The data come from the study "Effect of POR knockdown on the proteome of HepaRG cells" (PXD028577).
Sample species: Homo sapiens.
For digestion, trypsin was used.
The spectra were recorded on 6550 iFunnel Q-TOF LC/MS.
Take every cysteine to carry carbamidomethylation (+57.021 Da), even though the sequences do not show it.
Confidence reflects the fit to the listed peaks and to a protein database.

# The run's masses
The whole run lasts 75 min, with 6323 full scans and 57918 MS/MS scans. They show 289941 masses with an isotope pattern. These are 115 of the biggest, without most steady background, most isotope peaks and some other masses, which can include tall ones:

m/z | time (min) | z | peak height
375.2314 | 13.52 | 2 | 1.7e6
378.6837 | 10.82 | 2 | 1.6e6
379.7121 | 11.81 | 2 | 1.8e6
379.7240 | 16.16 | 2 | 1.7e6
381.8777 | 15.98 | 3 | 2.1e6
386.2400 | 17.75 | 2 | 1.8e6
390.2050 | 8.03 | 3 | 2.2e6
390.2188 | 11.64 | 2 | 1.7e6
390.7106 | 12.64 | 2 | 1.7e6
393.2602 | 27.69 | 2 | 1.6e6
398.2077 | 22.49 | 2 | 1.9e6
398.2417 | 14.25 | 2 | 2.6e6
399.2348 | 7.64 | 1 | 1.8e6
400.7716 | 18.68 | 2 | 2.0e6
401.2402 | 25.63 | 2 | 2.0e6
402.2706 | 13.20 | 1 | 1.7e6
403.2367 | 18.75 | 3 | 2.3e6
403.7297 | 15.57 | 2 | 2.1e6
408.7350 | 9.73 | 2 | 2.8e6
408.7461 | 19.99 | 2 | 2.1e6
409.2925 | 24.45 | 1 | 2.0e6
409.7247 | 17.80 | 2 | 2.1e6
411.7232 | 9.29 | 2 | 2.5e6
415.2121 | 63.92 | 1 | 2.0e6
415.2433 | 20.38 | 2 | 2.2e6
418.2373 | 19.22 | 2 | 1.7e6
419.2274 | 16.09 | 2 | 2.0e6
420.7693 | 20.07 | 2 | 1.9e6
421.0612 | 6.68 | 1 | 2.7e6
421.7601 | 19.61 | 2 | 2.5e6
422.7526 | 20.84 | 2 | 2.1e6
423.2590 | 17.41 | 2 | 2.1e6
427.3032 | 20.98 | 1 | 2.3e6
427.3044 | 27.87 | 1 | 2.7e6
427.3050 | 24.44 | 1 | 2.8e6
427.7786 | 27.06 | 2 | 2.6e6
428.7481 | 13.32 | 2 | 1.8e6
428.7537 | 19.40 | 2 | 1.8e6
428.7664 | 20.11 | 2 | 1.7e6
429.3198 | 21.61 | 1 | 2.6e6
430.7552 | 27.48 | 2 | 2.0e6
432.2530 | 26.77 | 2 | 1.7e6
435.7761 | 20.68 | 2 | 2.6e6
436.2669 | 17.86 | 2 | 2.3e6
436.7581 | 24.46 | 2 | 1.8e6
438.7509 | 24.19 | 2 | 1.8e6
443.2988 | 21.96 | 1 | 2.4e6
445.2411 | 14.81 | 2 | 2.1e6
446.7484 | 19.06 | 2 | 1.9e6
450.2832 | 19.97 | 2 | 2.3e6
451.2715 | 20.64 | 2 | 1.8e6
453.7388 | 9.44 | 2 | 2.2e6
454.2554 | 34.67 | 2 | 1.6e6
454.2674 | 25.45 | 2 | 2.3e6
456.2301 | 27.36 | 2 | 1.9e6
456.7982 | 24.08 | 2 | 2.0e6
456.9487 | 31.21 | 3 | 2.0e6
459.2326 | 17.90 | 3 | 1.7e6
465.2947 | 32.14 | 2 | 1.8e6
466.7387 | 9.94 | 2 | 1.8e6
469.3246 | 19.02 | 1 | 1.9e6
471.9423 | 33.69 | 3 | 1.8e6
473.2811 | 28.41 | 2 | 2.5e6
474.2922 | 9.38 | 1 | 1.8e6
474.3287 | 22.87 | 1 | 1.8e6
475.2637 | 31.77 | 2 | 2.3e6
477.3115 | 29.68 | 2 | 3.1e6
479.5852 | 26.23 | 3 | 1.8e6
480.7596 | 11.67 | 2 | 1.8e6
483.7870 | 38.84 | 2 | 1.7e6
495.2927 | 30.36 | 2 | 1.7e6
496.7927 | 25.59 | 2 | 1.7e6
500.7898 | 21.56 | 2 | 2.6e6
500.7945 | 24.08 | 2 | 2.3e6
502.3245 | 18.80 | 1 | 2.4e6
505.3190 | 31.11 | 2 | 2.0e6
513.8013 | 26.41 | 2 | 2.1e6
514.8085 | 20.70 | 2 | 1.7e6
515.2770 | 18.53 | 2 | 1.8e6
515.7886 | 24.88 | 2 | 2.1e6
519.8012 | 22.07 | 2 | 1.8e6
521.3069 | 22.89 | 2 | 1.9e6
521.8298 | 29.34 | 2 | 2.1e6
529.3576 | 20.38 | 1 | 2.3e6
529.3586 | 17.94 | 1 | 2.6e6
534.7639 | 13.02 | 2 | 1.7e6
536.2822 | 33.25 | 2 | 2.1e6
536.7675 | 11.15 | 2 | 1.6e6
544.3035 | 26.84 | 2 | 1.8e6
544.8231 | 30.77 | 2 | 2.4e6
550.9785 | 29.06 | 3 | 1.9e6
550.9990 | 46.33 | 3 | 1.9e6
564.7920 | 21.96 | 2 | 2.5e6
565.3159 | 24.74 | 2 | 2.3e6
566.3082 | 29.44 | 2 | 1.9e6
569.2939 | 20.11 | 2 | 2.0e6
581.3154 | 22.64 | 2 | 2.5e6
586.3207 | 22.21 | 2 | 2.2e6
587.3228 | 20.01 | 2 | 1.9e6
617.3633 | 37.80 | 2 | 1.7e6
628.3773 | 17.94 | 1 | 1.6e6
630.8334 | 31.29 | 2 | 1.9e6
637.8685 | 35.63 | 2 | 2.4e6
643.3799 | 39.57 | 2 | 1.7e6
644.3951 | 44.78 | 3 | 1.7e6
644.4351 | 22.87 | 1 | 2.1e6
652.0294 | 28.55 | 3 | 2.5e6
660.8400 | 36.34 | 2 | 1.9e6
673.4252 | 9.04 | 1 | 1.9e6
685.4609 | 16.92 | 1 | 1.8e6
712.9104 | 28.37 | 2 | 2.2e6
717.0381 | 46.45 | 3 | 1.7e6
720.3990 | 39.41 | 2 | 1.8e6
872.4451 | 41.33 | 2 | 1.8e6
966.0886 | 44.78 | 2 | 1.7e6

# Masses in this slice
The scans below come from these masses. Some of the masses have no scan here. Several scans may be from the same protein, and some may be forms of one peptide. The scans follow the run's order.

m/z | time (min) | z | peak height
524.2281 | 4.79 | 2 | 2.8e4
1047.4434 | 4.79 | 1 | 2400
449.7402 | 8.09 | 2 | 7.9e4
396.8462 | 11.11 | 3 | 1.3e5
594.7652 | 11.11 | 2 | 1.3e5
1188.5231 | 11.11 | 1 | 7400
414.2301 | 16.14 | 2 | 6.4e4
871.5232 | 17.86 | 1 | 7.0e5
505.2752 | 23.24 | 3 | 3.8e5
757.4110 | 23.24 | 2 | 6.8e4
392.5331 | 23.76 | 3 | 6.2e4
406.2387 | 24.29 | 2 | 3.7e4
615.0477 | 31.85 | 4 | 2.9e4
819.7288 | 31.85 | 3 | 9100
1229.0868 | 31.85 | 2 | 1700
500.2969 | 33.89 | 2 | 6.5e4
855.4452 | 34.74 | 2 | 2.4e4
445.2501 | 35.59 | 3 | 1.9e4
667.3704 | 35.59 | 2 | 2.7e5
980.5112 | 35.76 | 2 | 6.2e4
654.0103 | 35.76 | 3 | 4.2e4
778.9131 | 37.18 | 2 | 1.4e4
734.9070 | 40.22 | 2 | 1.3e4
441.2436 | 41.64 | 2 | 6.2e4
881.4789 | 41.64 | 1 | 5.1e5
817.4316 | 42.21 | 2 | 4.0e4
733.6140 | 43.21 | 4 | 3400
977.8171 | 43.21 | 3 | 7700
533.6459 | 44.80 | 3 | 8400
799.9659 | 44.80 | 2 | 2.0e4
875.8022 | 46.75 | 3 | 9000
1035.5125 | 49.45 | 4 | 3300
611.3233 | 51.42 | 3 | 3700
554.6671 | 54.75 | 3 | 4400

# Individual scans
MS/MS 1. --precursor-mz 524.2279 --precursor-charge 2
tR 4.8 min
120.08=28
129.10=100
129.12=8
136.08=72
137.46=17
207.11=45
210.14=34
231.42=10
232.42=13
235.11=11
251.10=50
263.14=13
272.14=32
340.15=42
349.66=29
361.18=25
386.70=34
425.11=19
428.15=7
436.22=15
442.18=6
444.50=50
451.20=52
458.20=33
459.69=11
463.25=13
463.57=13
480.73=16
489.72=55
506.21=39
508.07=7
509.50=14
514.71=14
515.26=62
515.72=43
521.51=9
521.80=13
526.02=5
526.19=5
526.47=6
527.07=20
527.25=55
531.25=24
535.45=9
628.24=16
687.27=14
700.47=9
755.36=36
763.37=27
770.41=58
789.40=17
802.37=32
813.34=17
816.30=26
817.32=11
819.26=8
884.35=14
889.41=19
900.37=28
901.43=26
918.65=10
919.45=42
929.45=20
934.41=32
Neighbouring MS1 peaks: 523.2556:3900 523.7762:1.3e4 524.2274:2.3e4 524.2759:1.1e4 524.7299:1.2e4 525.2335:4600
Marked peaks:
y3+: 361.18
y6++: 349.66
y7+: 813.34
y8+: 900.37
b2+: 235.11
b6+: 687.27
b7+: 816.30
y8-NH3++: 442.18
a2+: 207.11
prec-NH3++: 515.72
Imm-F: 120.08
Peptide call: FSDHAEEGR
Estimated confidence: confident, 98%
Other contenders: none
From: Flavin-containing monooxygenase 3 (FMO3, P31513)

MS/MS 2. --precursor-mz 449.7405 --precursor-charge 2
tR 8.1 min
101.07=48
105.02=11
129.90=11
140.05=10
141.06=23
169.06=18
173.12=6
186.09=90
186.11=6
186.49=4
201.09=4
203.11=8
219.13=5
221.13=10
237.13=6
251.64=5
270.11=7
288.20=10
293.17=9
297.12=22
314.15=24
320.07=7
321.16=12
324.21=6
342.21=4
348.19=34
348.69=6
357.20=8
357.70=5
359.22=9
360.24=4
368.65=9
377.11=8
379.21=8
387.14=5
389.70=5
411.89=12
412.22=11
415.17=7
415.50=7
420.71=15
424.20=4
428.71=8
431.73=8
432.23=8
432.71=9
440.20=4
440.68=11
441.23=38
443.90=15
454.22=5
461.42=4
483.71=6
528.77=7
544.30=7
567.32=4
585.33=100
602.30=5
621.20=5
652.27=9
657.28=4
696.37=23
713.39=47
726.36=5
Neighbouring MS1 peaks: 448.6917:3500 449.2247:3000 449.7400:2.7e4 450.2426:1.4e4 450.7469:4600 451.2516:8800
Marked peaks:
y2+: 288.20
y5+: 585.33
y5++: 293.17
y6+: 713.39
y6++: 357.20
b2+: 186.09
b3+: 314.15
y3-NH3+: 342.21
y5-H2O+: 567.32
y6-NH3+: 696.37
y6-H2O++: 348.19
y6-NH3++: 348.69
y7-H2O++: 412.22
b2-NH3+: 169.06
b3-NH3+: 297.12
prec-NH3++: 441.23
EA internal: 201.09
Imm-Q: 101.07
Peptide call: GQQPEAIR
Estimated confidence: likely, 65%
Other contenders: none
From: EH domain-containing protein 2 (EHD2, Q9NZN4), if the peptide is right

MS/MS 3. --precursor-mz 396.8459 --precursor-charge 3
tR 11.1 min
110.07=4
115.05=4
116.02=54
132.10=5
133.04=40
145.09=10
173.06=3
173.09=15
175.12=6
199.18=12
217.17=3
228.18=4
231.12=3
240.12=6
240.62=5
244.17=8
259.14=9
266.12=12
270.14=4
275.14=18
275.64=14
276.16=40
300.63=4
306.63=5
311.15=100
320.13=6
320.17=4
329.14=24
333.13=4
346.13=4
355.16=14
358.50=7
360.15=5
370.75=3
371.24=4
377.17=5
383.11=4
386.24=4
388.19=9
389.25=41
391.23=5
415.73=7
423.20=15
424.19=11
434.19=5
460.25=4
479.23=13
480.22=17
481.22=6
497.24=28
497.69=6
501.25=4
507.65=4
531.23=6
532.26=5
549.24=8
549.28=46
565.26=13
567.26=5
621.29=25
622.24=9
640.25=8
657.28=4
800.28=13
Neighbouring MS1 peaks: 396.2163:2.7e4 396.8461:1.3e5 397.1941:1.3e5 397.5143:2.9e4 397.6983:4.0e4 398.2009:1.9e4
Marked peaks:
y1+: 175.12
y2+: 276.16
y3+: 389.25
y4+: 549.28
y4++: 275.14
y5++: 355.16
b4+: 423.20
b5+: 480.22
b5++: 240.62
b6+: 640.25
b7+: 800.28
y2-NH3+: 259.14
y3-H2O+: 371.24
y4-NH3+: 532.26
b6-H2O+: 622.24
Imm-H: 110.07
Imm-C(cam): 133.04
Peptide call: HIGDGCCLTR
Estimated confidence: confident, 99%
Other contenders: none
From: Thiol S-methyltransferase TMT1B (TMT1B, Q6UX53)

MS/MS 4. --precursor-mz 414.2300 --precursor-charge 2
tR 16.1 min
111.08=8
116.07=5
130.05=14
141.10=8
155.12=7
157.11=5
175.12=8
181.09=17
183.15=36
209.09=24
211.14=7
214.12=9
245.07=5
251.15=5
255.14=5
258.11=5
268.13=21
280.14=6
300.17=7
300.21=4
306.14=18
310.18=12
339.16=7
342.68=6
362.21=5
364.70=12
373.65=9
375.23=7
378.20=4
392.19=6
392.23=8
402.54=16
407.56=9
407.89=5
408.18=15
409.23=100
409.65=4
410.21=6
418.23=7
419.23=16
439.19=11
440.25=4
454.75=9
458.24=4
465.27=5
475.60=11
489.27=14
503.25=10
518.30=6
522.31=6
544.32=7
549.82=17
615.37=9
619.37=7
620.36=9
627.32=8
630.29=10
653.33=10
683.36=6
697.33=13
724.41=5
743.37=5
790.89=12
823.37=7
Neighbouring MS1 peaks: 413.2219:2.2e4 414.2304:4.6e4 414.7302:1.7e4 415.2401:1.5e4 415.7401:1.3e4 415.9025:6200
Marked peaks:
y1+: 175.12
y3+: 409.23
y4+: 522.31
y5+: 619.37
y5++: 310.18
b2+: 209.09
b3+: 306.14
b4+: 419.23
b6+: 653.33
y1-H2O+: 157.11
a2+: 181.09
Peptide call: (-17.03)-QPPLPHR
Estimated confidence: probable, 95%
Other contenders: none
From: KH domain-containing, RNA-binding, signal transduction-associated protein 1 (KHDRBS1, Q07666)

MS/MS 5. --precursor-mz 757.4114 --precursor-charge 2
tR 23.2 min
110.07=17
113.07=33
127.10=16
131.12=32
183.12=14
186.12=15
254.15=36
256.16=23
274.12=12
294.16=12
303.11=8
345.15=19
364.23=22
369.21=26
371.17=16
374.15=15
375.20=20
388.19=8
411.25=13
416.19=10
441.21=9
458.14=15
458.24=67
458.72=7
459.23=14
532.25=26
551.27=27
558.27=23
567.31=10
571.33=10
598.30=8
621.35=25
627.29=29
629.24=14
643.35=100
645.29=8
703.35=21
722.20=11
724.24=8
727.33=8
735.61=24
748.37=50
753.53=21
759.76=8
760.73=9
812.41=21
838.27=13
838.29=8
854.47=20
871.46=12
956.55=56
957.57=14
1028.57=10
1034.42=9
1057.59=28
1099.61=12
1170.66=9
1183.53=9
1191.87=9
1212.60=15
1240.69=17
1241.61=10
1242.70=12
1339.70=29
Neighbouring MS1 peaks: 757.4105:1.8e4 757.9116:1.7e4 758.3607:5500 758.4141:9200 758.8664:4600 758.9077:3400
Marked peaks:
y4+: 458.24
y6+: 643.35
y9+: 956.55
y13+: 1240.69
b2+: 274.12
b3+: 345.15
b4+: 416.19
b6+: 558.27
b7+: 645.29
b9+: 871.46
b14+: 1339.70
y4-NH3+: 441.21
b7-H2O+: 627.29
CAA internal: 303.11
CAAA internal: 374.15
Peptide call: LCAAAASILGKPADR
Estimated confidence: confident, 99%
Other contenders: none
From: D-dopachrome decarboxylase (DDT, P30046) (or a close relative)

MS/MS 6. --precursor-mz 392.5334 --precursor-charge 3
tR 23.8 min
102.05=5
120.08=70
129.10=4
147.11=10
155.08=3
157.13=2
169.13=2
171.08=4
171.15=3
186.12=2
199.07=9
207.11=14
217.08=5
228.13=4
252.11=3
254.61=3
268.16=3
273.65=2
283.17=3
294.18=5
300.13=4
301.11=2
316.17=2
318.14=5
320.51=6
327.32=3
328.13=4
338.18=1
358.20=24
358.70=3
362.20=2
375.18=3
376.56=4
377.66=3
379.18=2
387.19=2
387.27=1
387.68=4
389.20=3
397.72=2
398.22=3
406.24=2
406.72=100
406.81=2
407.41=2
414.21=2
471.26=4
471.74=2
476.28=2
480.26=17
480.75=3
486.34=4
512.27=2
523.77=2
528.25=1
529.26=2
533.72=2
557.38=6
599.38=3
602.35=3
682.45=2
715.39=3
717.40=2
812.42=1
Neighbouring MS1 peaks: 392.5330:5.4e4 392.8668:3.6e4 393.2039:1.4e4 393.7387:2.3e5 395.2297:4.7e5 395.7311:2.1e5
Marked peaks:
y1+: 147.11
y2+: 294.18
y6+: 715.39
y6++: 358.20
y7++: 406.72
y8++: 480.26
y8+++: 320.51
y9++: 523.77
b2+: 217.08
y3-NH3+: 414.21
y4-NH3+: 528.25
y7-NH3++: 398.22
y8-NH3++: 471.74
b2-H2O+: 199.07
a1+: 102.05
LN internal: 228.13
NH internal: 252.11
PGL internal: 268.16
Imm-F: 120.08
Peptide call: ESFPGLNHFK
Estimated confidence: confident, 99%
Other contenders: none
From: Flavin-containing monooxygenase 3 (FMO3, P31513)

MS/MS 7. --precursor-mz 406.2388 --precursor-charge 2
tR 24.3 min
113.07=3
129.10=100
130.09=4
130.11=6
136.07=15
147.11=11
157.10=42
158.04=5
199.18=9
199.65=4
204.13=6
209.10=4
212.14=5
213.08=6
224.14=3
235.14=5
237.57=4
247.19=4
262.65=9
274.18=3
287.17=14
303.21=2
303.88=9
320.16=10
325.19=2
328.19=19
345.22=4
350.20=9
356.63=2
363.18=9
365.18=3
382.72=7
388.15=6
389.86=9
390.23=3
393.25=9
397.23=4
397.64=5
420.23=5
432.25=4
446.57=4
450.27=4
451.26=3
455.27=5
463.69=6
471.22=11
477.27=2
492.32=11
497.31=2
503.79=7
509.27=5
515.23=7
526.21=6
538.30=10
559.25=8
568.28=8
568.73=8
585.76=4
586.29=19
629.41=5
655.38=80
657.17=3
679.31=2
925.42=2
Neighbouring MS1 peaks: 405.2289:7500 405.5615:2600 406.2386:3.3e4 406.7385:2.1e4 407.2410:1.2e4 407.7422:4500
Marked peaks:
y1+: 147.11
y3+: 393.25
y4+: 492.32
y5+: 655.38
y5++: 328.19
b2+: 157.10
b3+: 320.16
y1-NH3+: 130.09
a2+: 129.10
prec-H2O++: 397.23
VYVF internal: 509.27
Imm-Y: 136.07
a2+ M+1: 130.11
Peptide call: GVYVFVK
Estimated confidence: probable, 85%
Other contenders: none
From: MICOS complex subunit MIC27 (APOOL, Q6UXV4)

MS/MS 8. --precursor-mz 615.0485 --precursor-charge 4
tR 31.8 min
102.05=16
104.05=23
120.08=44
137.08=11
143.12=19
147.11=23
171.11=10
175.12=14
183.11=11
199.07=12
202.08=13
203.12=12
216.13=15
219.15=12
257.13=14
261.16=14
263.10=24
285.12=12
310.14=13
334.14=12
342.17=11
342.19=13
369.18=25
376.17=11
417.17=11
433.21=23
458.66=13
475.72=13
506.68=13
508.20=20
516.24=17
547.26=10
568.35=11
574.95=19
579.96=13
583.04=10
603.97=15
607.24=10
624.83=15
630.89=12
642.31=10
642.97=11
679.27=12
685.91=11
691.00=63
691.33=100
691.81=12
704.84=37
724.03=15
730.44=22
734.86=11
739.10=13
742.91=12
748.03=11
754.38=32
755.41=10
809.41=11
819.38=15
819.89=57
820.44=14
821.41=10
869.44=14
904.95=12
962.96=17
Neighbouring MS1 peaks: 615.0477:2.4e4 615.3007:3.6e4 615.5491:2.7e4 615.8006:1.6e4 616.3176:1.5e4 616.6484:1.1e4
Marked peaks:
y5+: 568.35
y11++: 624.83
y12++: 704.84
y13++: 754.38
y14++: 819.89
y15++: 869.44
y15+++: 579.96
y16++: 904.95
y18+++: 691.00
y19+++: 724.03
b8+: 819.38
b4-H2O+: 369.18
b5-H2O+: 516.24
a1+: 102.05
AVFD internal: 433.21
Imm-M: 104.05
Imm-F: 120.08
y18+++ M+1: 691.33
Peptide call: ESAVFDAVMVCSGHHVYPNLPK
Estimated confidence: probable, 90%
Other contenders: none
From: Flavin-containing monooxygenase 3 (FMO3, P31513)

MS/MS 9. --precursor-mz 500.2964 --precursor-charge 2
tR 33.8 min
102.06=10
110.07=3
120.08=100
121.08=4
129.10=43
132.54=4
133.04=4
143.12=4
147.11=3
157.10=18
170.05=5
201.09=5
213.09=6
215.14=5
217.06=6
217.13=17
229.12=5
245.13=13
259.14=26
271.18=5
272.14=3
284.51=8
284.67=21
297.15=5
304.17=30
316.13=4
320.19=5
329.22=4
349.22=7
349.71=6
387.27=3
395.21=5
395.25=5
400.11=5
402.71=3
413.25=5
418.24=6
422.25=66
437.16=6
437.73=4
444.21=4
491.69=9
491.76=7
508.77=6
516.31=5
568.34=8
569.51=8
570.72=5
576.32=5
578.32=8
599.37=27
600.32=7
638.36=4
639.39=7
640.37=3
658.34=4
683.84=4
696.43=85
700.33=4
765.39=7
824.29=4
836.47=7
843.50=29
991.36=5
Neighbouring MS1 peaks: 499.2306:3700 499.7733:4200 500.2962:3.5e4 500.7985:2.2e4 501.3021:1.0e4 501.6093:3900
Marked peaks:
y5+: 599.37
y6+: 696.43
y7+: 843.50
y7++: 422.25
b2+: 157.10
b3+: 304.17
y7-H2O++: 413.25
a2+: 129.10
FP-CO internal: 217.13
FP internal: 245.13
Imm-E: 102.06
Imm-F: 120.08
Peptide call: GVFPPLLEK
Estimated confidence: probable, 85%
Other contenders: none
From: Flavin-containing monooxygenase 3 (FMO3, P31513)

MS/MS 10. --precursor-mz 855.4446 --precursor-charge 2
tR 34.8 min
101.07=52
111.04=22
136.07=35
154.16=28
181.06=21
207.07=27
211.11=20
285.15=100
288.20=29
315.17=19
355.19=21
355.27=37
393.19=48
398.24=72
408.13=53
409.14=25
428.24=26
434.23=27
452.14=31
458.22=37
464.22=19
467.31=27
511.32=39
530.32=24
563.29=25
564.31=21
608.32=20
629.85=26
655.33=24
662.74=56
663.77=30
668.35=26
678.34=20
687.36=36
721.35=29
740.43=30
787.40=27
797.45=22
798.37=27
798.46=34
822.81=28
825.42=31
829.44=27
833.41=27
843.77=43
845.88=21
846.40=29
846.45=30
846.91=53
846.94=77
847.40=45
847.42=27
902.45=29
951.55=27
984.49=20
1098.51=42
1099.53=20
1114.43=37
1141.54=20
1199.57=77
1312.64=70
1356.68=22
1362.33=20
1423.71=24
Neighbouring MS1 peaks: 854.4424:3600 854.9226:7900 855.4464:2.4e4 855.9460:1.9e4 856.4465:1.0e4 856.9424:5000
Marked peaks:
y4+: 464.22
y5+: 563.29
y7+: 825.42
y10+: 1098.51
y11+: 1199.57
y12+: 1312.64
b4+: 398.24
b5+: 511.32
GVQ internal: 285.15
QLTD internal: 458.22
Imm-Q: 101.07
Imm-Y: 136.07
Peptide call: IGVQLTDSAYVVASMR
Estimated confidence: probable, 90%
Other contenders: none
From: Phosphoenolpyruvate carboxykinase [GTP], mitochondrial (PCK2, Q16822)

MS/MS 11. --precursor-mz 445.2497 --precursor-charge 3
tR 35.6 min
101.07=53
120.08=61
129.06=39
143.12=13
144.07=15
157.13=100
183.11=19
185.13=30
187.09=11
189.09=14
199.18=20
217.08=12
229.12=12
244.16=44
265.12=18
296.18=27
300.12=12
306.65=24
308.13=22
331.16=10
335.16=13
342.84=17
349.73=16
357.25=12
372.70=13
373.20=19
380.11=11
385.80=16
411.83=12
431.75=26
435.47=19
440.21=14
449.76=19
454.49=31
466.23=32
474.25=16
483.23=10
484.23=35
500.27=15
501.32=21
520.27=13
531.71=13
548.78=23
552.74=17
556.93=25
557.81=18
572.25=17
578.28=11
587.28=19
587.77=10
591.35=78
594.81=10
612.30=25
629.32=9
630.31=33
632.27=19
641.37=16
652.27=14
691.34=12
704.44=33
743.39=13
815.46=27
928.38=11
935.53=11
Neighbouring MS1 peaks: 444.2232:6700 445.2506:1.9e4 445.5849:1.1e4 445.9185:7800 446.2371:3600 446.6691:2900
Marked peaks:
y2+: 244.16
y3+: 357.25
y5+: 591.35
y5++: 296.18
y6+: 704.44
b2+: 185.13
b6+: 630.31
b7+: 743.39
y7-NH3+: 815.46
b5-H2O+: 484.23
b6-H2O+: 612.30
a2+: 157.13
TTQ internal: 331.16
Imm-Q: 101.07
Imm-F: 120.08
Peptide call: AIDTTQLFSLPK
Estimated confidence: probable, 90%
Other contenders: none
From: Phosphoenolpyruvate carboxykinase [GTP], mitochondrial (PCK2, Q16822)

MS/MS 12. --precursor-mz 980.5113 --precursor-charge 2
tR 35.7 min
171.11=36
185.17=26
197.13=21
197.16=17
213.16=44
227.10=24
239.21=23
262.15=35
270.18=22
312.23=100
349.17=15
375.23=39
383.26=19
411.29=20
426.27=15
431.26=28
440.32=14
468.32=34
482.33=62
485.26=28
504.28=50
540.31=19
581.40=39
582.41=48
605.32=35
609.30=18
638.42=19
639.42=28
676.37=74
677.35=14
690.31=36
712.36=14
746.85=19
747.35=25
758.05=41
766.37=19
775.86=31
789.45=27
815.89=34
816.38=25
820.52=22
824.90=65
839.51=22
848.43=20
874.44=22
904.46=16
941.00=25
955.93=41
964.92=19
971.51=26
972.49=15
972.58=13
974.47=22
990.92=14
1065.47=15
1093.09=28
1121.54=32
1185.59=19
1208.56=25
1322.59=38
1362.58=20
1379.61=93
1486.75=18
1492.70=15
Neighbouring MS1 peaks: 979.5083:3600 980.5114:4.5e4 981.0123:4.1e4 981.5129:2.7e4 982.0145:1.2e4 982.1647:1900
Marked peaks:
y2+: 262.15
y3+: 375.23
y4+: 504.28
y5+: 605.32
y6+: 676.37
y7+: 789.45
y8+: 904.46
y10+: 1121.54
y11+: 1208.56
y12+: 1322.59
y13+: 1379.61
y13++: 690.31
y14+: 1492.70
y14++: 746.85
y16++: 824.90
y17++: 874.44
b2+: 213.16
b3+: 312.23
b4+: 411.29
b5+: 468.32
b6+: 581.40
b7+: 638.42
b9+: 839.51
y13-NH3+: 1362.58
y15-H2O++: 766.37
y16-H2O++: 815.89
y16-NH3++: 816.38
a2+: 185.17
prec-H2O++: 971.51
GL internal: 171.11
VGL internal: 270.18
y14++ M+1: 747.35
Peptide call: VLVVGLGNSGCDIATELSR
Estimated confidence: confident, 99%
Other contenders: none
From: Flavin-containing monooxygenase 3 (FMO3, P31513)

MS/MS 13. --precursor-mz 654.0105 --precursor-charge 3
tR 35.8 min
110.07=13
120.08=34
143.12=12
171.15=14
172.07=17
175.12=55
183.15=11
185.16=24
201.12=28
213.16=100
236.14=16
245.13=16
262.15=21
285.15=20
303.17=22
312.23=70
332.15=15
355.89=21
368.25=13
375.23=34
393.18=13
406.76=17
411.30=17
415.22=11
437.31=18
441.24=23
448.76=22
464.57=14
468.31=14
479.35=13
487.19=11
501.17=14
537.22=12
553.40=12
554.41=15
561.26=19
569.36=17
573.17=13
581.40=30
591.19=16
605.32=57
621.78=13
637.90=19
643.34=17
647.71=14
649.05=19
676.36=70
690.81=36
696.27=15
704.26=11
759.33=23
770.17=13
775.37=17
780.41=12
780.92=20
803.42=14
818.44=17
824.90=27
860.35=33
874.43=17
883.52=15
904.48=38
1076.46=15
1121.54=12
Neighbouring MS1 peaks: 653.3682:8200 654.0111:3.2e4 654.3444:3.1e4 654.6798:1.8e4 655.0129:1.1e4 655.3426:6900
Same neutral mass as scan 12, at another charge and at about the same time. Recurring here: that scan's y2+, y3+, y5+, y6+, y8+, y10+, y16++ and y17++.
Marked peaks:
y1+: 175.12
y2+: 262.15
y3+: 375.23
y5+: 605.32
y5++: 303.17
y6+: 676.36
y8+: 904.48
y10+: 1121.54
y10++: 561.26
y15++: 775.37
y16++: 824.90
y17++: 874.43
b2+: 213.16
b3+: 312.23
b4+: 411.30
b5+: 468.31
b6+: 581.40
y2-NH3+: 245.13
a2+: 185.16
a6+: 553.40
GN internal: 172.07
LS internal: 201.12
LGN internal: 285.15
Peptide call: VLVVGLGNSGCDIATELSR
Estimated confidence: confident, 99%
Other contenders: none
From: Flavin-containing monooxygenase 3 (FMO3, P31513)

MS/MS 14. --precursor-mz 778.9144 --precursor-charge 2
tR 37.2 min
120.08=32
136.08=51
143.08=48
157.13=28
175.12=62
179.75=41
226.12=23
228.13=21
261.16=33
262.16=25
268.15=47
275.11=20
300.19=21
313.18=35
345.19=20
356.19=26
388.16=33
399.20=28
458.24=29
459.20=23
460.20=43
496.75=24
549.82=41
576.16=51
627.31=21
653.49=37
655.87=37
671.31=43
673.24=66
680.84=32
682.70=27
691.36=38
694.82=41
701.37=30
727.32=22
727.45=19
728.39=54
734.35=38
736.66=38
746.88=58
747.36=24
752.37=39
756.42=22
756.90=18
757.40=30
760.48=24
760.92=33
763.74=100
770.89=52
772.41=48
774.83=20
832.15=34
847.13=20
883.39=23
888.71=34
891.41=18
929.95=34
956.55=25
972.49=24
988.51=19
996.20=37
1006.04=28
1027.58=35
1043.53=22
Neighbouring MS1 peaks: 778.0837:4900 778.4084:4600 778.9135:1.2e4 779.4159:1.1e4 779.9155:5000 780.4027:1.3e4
Marked peaks:
y1+: 175.12
y4+: 458.24
y7+: 756.42
y9+: 956.55
y10+: 1027.58
y11++: 549.82
b3+: 388.16
b4+: 459.20
Peptide call: (+43.01)-LCAAAASILGKPADR
Estimated confidence: unlikely, 35%
Other contenders: none
From: D-dopachrome decarboxylase (DDT, P30046) (or a close relative), if the peptide is right

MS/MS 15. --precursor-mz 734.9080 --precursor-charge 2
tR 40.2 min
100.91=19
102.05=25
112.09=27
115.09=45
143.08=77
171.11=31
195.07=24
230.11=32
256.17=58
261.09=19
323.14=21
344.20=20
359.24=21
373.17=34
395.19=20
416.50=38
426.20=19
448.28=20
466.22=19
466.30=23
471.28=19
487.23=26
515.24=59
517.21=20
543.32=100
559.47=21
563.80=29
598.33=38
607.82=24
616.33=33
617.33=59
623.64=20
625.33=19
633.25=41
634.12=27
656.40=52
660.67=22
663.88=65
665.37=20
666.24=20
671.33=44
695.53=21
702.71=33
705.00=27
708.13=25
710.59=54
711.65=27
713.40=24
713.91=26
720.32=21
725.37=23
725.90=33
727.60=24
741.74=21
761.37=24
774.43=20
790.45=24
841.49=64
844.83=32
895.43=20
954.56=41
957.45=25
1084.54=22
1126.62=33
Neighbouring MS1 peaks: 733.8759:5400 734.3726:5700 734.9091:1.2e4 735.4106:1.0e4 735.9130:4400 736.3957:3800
Marked peaks:
y5+: 543.32
y6+: 656.40
y8+: 841.49
y9+: 954.56
y11+: 1126.62
b1+: 143.08
b2+: 256.17
b5+: 515.24
a1+: 115.09
prec-H2O++: 725.90
LSGD internal: 373.17
Imm-R-NH3: 112.09
Peptide call: (+43.01)-VLSGDLGQLPTGIR
Estimated confidence: probable, 90%
Other contenders: none
From: Phosphoenolpyruvate carboxykinase [GTP], mitochondrial (PCK2, Q16822)

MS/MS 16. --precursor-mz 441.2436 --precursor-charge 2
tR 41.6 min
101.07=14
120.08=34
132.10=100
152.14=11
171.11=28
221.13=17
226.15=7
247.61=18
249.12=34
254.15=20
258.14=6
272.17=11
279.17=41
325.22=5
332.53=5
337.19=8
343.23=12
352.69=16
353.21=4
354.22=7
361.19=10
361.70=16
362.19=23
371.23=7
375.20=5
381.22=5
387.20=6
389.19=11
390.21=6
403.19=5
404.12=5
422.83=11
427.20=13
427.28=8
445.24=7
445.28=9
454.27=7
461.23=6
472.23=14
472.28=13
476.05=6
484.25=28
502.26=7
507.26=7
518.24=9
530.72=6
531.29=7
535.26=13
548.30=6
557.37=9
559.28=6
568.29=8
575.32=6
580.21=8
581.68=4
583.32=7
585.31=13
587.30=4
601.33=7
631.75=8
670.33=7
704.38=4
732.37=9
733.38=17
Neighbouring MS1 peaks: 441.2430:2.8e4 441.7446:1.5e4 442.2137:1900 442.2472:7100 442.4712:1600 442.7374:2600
Marked peaks:
y1+: 132.10
y2+: 279.17
b2+: 171.11
b4+: 371.23
b5+: 502.26
b3-H2O+: 254.15
b4-H2O+: 353.21
b5-H2O+: 484.25
b6-H2O+: 585.31
b7-H2O+: 732.37
a4+: 343.23
GTV internal: 258.14
Imm-F: 120.08
Peptide call: IGTVMTFL
Estimated confidence: confident, 99%
Other contenders: none
From: D-dopachrome decarboxylase (DDT, P30046)

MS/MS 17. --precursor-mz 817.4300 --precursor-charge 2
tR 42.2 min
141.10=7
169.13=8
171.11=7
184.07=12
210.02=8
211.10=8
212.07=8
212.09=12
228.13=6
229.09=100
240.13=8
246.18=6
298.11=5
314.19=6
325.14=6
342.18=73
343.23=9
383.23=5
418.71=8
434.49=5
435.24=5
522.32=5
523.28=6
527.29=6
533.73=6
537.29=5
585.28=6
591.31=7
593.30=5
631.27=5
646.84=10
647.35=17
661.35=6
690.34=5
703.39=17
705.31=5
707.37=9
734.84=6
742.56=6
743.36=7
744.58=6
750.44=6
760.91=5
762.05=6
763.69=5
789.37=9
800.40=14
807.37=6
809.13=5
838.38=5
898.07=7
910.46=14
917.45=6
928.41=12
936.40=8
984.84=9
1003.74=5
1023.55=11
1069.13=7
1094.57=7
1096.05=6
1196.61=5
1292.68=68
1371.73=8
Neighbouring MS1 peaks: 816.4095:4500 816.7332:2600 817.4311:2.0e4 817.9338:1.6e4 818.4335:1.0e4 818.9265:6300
Marked peaks:
y2+: 246.18
y4+: 522.32
y7+: 910.46
y8+: 1023.55
y9+: 1094.57
y11+: 1292.68
y11++: 646.84
y12++: 703.39
b2+: 229.09
b3+: 342.18
b2-NH3+: 212.07
b3-NH3+: 325.14
b6-H2O+: 593.30
b7-NH3+: 707.37
a3+: 314.19
LPTA internal: 383.23
PTAISD internal: 585.28
Peptide call: NNLPTAISDWLYVK
Estimated confidence: confident, 99%
Other contenders: none
From: Flavin-containing monooxygenase 3 (FMO3, P31513)

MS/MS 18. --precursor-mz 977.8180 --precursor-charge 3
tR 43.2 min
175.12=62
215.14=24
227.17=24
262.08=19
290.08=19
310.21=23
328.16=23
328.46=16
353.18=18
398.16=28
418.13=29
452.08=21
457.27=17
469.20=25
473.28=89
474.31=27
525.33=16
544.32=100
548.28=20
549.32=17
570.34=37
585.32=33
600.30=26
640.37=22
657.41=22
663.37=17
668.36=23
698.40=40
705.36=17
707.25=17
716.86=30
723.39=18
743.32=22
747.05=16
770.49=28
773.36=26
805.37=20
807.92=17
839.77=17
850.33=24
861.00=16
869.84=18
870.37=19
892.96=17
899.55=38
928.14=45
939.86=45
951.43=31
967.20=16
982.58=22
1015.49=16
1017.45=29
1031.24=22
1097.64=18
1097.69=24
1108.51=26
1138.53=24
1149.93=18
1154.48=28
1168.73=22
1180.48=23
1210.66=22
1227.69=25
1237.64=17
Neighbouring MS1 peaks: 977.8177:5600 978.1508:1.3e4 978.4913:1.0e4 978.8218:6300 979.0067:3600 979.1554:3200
Marked peaks:
y1+: 175.12
y4+: 473.28
y5+: 544.32
y6+: 657.41
y7+: 770.49
y10+: 1097.64
y10++: 549.32
b2+: 227.17
b5+: 570.34
b6+: 698.40
y6-NH3+: 640.37
y20-H2O++: 1108.51
b3-H2O+: 310.21
QAQ internal: 328.16
CEQ internal: 418.13
LTLE internal: 457.27
Peptide call: LLTLEQPQGDSMMTCEQAQLLANLAR
Estimated confidence: probable, 90%
Other contenders: none
From: Catechol O-methyltransferase domain-containing protein 1 (COMTD1, Q86VU5)

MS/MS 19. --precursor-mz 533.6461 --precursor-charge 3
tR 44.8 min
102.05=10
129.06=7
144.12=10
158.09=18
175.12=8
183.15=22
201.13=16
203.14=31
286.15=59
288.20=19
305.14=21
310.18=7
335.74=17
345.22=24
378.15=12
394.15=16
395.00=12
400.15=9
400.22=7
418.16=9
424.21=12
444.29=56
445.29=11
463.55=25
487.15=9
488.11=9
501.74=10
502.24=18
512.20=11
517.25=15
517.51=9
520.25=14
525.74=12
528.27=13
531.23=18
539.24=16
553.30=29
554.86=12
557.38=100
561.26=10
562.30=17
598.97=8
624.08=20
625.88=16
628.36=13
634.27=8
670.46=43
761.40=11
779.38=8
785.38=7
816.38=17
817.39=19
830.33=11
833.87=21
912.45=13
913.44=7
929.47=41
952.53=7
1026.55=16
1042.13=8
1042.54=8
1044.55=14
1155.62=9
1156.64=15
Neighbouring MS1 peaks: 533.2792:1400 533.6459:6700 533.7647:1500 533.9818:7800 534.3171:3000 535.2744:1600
Marked peaks:
y1+: 175.12
y2+: 288.20
y3+: 345.22
y4+: 444.29
y5+: 557.38
y6+: 670.46
y6++: 335.74
b2+: 286.15
b7+: 816.38
b8+: 929.47
b9+: 1042.54
b10+: 1155.62
y1-NH3+: 158.09
b8-NH3+: 912.45
NTSD internal: 418.16
Peptide call: VWINTSDIILVGLR
Estimated confidence: confident, 99%
Other contenders: none
From: Eukaryotic translation initiation factor 1A, X-chromosomal (EIF1AX, P47813) (or a close relative)

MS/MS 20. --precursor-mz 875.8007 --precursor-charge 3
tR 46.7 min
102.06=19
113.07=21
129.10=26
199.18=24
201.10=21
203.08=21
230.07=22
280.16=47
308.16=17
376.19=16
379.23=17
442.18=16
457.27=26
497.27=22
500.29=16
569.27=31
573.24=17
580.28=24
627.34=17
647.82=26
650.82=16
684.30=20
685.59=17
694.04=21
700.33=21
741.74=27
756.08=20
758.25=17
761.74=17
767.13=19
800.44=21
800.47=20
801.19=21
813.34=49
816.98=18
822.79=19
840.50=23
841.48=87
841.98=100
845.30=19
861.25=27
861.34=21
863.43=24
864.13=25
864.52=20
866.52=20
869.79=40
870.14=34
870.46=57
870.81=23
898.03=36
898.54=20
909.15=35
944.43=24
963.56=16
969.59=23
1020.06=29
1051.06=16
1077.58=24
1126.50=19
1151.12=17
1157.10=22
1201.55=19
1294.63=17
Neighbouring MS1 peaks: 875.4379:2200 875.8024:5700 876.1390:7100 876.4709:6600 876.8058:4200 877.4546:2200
Marked peaks:
y4+: 457.27
y16++: 841.48
y17++: 898.03
y19++: 1020.06
b8+: 944.43
y1-H2O+: 129.10
b3-H2O+: 308.16
b5-H2O+: 569.27
b6-H2O+: 684.30
b7-H2O+: 813.34
b12-H2O+: 1294.63
a1+: 102.06
prec-H2O+++: 869.79
prec-NH3+++: 870.14
y16++ M+1: 841.98
Peptide call: EPVFNDELPASILCGIVSVKPNVK
Estimated confidence: possible, 60%
Other contenders: none
From: Flavin-containing monooxygenase 3 (FMO3, P31513), if the peptide is right

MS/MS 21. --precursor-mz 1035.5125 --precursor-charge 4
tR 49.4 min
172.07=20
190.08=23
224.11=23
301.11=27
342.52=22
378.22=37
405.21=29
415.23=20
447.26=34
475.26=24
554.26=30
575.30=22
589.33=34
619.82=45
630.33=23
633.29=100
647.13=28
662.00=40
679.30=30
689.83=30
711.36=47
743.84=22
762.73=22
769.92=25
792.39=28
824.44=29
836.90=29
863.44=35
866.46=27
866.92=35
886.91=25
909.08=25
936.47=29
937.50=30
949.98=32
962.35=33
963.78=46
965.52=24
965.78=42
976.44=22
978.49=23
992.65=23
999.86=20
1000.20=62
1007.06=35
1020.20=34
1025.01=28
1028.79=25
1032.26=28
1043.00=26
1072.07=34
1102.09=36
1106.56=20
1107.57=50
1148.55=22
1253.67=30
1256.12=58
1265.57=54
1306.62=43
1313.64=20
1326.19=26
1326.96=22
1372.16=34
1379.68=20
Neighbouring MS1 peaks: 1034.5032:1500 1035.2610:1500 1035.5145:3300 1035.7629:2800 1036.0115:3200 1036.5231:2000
Marked peaks:
y6+: 679.30
y7+: 792.39
y11+: 1265.57
y11++: 633.29
y12++: 689.83
b18-H2O++: 978.49
b25-NH3++: 1372.16
Peptide call: SYPGSQLDILIDQGKDDQFLLDGQLLPDNFIAACTEK picked at isotope +1
Estimated confidence: possible, 50%
Other contenders: none
From: S-formylglutathione hydrolase (ESD, P10768), if the peptide is right

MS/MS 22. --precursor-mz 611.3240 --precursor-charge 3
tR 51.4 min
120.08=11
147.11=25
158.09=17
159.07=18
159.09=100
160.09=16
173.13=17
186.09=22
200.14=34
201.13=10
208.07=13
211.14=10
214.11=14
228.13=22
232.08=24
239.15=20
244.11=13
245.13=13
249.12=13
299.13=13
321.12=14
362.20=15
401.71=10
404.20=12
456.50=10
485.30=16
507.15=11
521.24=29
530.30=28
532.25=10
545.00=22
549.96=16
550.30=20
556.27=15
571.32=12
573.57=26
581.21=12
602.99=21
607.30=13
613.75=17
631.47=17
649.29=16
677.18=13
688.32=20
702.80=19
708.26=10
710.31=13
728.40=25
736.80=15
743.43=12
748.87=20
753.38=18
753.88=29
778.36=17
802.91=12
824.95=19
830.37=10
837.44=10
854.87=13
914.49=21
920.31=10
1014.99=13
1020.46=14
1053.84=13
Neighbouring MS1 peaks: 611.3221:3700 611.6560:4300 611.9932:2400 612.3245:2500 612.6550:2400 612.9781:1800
Marked peaks:
y1+: 147.11
y4+: 485.30
y6+: 728.40
y7+: 914.49
y12++: 753.38
y13++: 802.91
b2+: 228.13
b5+: 571.32
a2+: 200.14
PFFE internal: 521.24
Imm-F: 120.08
Imm-W: 159.09
Imm-W M+1: 160.09
Peptide call: NLVPFFEAWGWPIQK
Estimated confidence: confident, 99%
Other contenders: none
From: TRPM8 channel-associated factor 2 (TCAF2, A6NFQ2)

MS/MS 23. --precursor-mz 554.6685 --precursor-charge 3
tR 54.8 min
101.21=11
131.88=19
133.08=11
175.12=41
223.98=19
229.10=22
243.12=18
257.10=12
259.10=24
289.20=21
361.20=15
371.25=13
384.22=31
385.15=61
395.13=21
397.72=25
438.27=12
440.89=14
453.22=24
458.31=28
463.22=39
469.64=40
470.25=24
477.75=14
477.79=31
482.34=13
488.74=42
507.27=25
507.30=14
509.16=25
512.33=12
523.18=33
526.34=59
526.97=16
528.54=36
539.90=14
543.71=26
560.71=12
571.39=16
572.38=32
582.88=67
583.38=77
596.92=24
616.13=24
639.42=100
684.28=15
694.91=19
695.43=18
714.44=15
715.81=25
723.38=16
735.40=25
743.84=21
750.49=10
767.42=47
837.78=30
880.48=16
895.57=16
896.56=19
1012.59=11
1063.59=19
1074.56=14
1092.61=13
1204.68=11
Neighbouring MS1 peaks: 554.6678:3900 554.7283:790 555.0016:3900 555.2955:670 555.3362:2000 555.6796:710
Marked peaks:
y1+: 175.12
y4+: 458.31
y5+: 571.39
y7++: 371.25
y9+: 895.57
y10++: 526.34
y11++: 582.88
y12++: 639.42
b3+: 385.15
b6+: 767.42
b6++: 384.22
b11+: 1204.68
b10-NH3+: 1074.56
y11++ M+1: 583.38
Peptide call: CLQ(-17.03)LLRPGGILAVLR
Estimated confidence: possible, 60%
Other contenders: none
From: Catechol O-methyltransferase domain-containing protein 1 (COMTD1, Q86VU5), if the peptide is right

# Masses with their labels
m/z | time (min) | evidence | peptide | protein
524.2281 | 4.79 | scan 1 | FSDHAEEGR | FMO3
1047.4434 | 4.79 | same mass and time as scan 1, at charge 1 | FSDHAEEGR | FMO3
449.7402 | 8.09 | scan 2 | GQQPEAIR (uncertain) | EHD2, if the peptide is right
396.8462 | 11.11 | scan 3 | HIGDGCCLTR | TMT1B
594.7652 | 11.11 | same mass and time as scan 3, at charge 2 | HIGDGCCLTR | TMT1B
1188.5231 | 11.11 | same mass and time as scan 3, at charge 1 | HIGDGCCLTR | TMT1B
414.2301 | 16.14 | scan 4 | (-17.03)-QPPLPHR | KHDRBS1
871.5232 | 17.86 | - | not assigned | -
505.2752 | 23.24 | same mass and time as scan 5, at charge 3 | LCAAAASILGKPADR | DDT (or a close relative)
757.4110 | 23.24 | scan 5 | LCAAAASILGKPADR | DDT (or a close relative)
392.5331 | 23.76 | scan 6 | ESFPGLNHFK | FMO3
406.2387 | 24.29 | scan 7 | GVYVFVK | APOOL
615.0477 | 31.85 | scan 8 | ESAVFDAVMVCSGHHVYPNLPK | FMO3
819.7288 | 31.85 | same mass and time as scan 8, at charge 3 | ESAVFDAVMVCSGHHVYPNLPK | FMO3
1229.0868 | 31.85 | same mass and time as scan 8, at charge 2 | ESAVFDAVMVCSGHHVYPNLPK | FMO3
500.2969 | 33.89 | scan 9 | GVFPPLLEK | FMO3
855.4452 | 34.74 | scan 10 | IGVQLTDSAYVVASMR | PCK2
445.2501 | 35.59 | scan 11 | AIDTTQLFSLPK | PCK2
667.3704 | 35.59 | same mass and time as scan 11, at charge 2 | AIDTTQLFSLPK | PCK2
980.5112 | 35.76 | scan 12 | VLVVGLGNSGCDIATELSR | FMO3
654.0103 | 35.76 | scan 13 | VLVVGLGNSGCDIATELSR | FMO3
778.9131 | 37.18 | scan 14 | (+43.01)-LCAAAASILGKPADR (only a guess) | DDT (or a close relative), if the peptide is right
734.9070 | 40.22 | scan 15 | (+43.01)-VLSGDLGQLPTGIR | PCK2
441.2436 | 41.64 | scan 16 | IGTVMTFL | DDT
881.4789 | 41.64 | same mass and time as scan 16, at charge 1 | IGTVMTFL | DDT
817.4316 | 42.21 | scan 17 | NNLPTAISDWLYVK | FMO3
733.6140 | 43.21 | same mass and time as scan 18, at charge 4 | LLTLEQPQGDSMMTCEQAQLLANLAR | COMTD1
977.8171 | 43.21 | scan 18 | LLTLEQPQGDSMMTCEQAQLLANLAR | COMTD1
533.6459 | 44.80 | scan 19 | VWINTSDIILVGLR | EIF1AX (or a close relative)
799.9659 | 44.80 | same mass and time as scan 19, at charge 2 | VWINTSDIILVGLR | EIF1AX (or a close relative)
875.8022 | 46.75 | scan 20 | EPVFNDELPASILCGIVSVKPNVK (uncertain) | FMO3, if the peptide is right
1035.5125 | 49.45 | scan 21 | SYPGSQLDILIDQGKDDQFLLDGQLLPDNFIAACTEK picked at isotope +1 (only a guess) | ESD, if the peptide is right
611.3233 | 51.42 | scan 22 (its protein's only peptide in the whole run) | NLVPFFEAWGWPIQK | TCAF2 (rests on one peptide)
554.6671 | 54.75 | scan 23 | CLQ(-17.03)LLRPGGILAVLR (uncertain) | COMTD1, if the peptide is right

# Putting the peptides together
- Scans 1, 6, 8, 9, 12, 13 and 17: 6 peptides of Flavin-containing monooxygenase 3 (FMO3, P31513). These scans cover residues 43-51, 136-167, 187-205, 245-258 and 355-363 of its 532 residues. Scan 20 may belong here too.
- Scans 5 and 16: 2 peptides of D-dopachrome decarboxylase (DDT, P30046). These scans cover residues 23-37 and 111-118 of its 118 residues. 1 of the peptides could also come from a close relative. Scan 14 may belong here too.
- Scans 10, 11 and 15: 3 peptides of Phosphoenolpyruvate carboxykinase [GTP], mitochondrial (PCK2, Q16822). These scans cover residues 32-45, 174-189 and 589-600 of its 640 residues.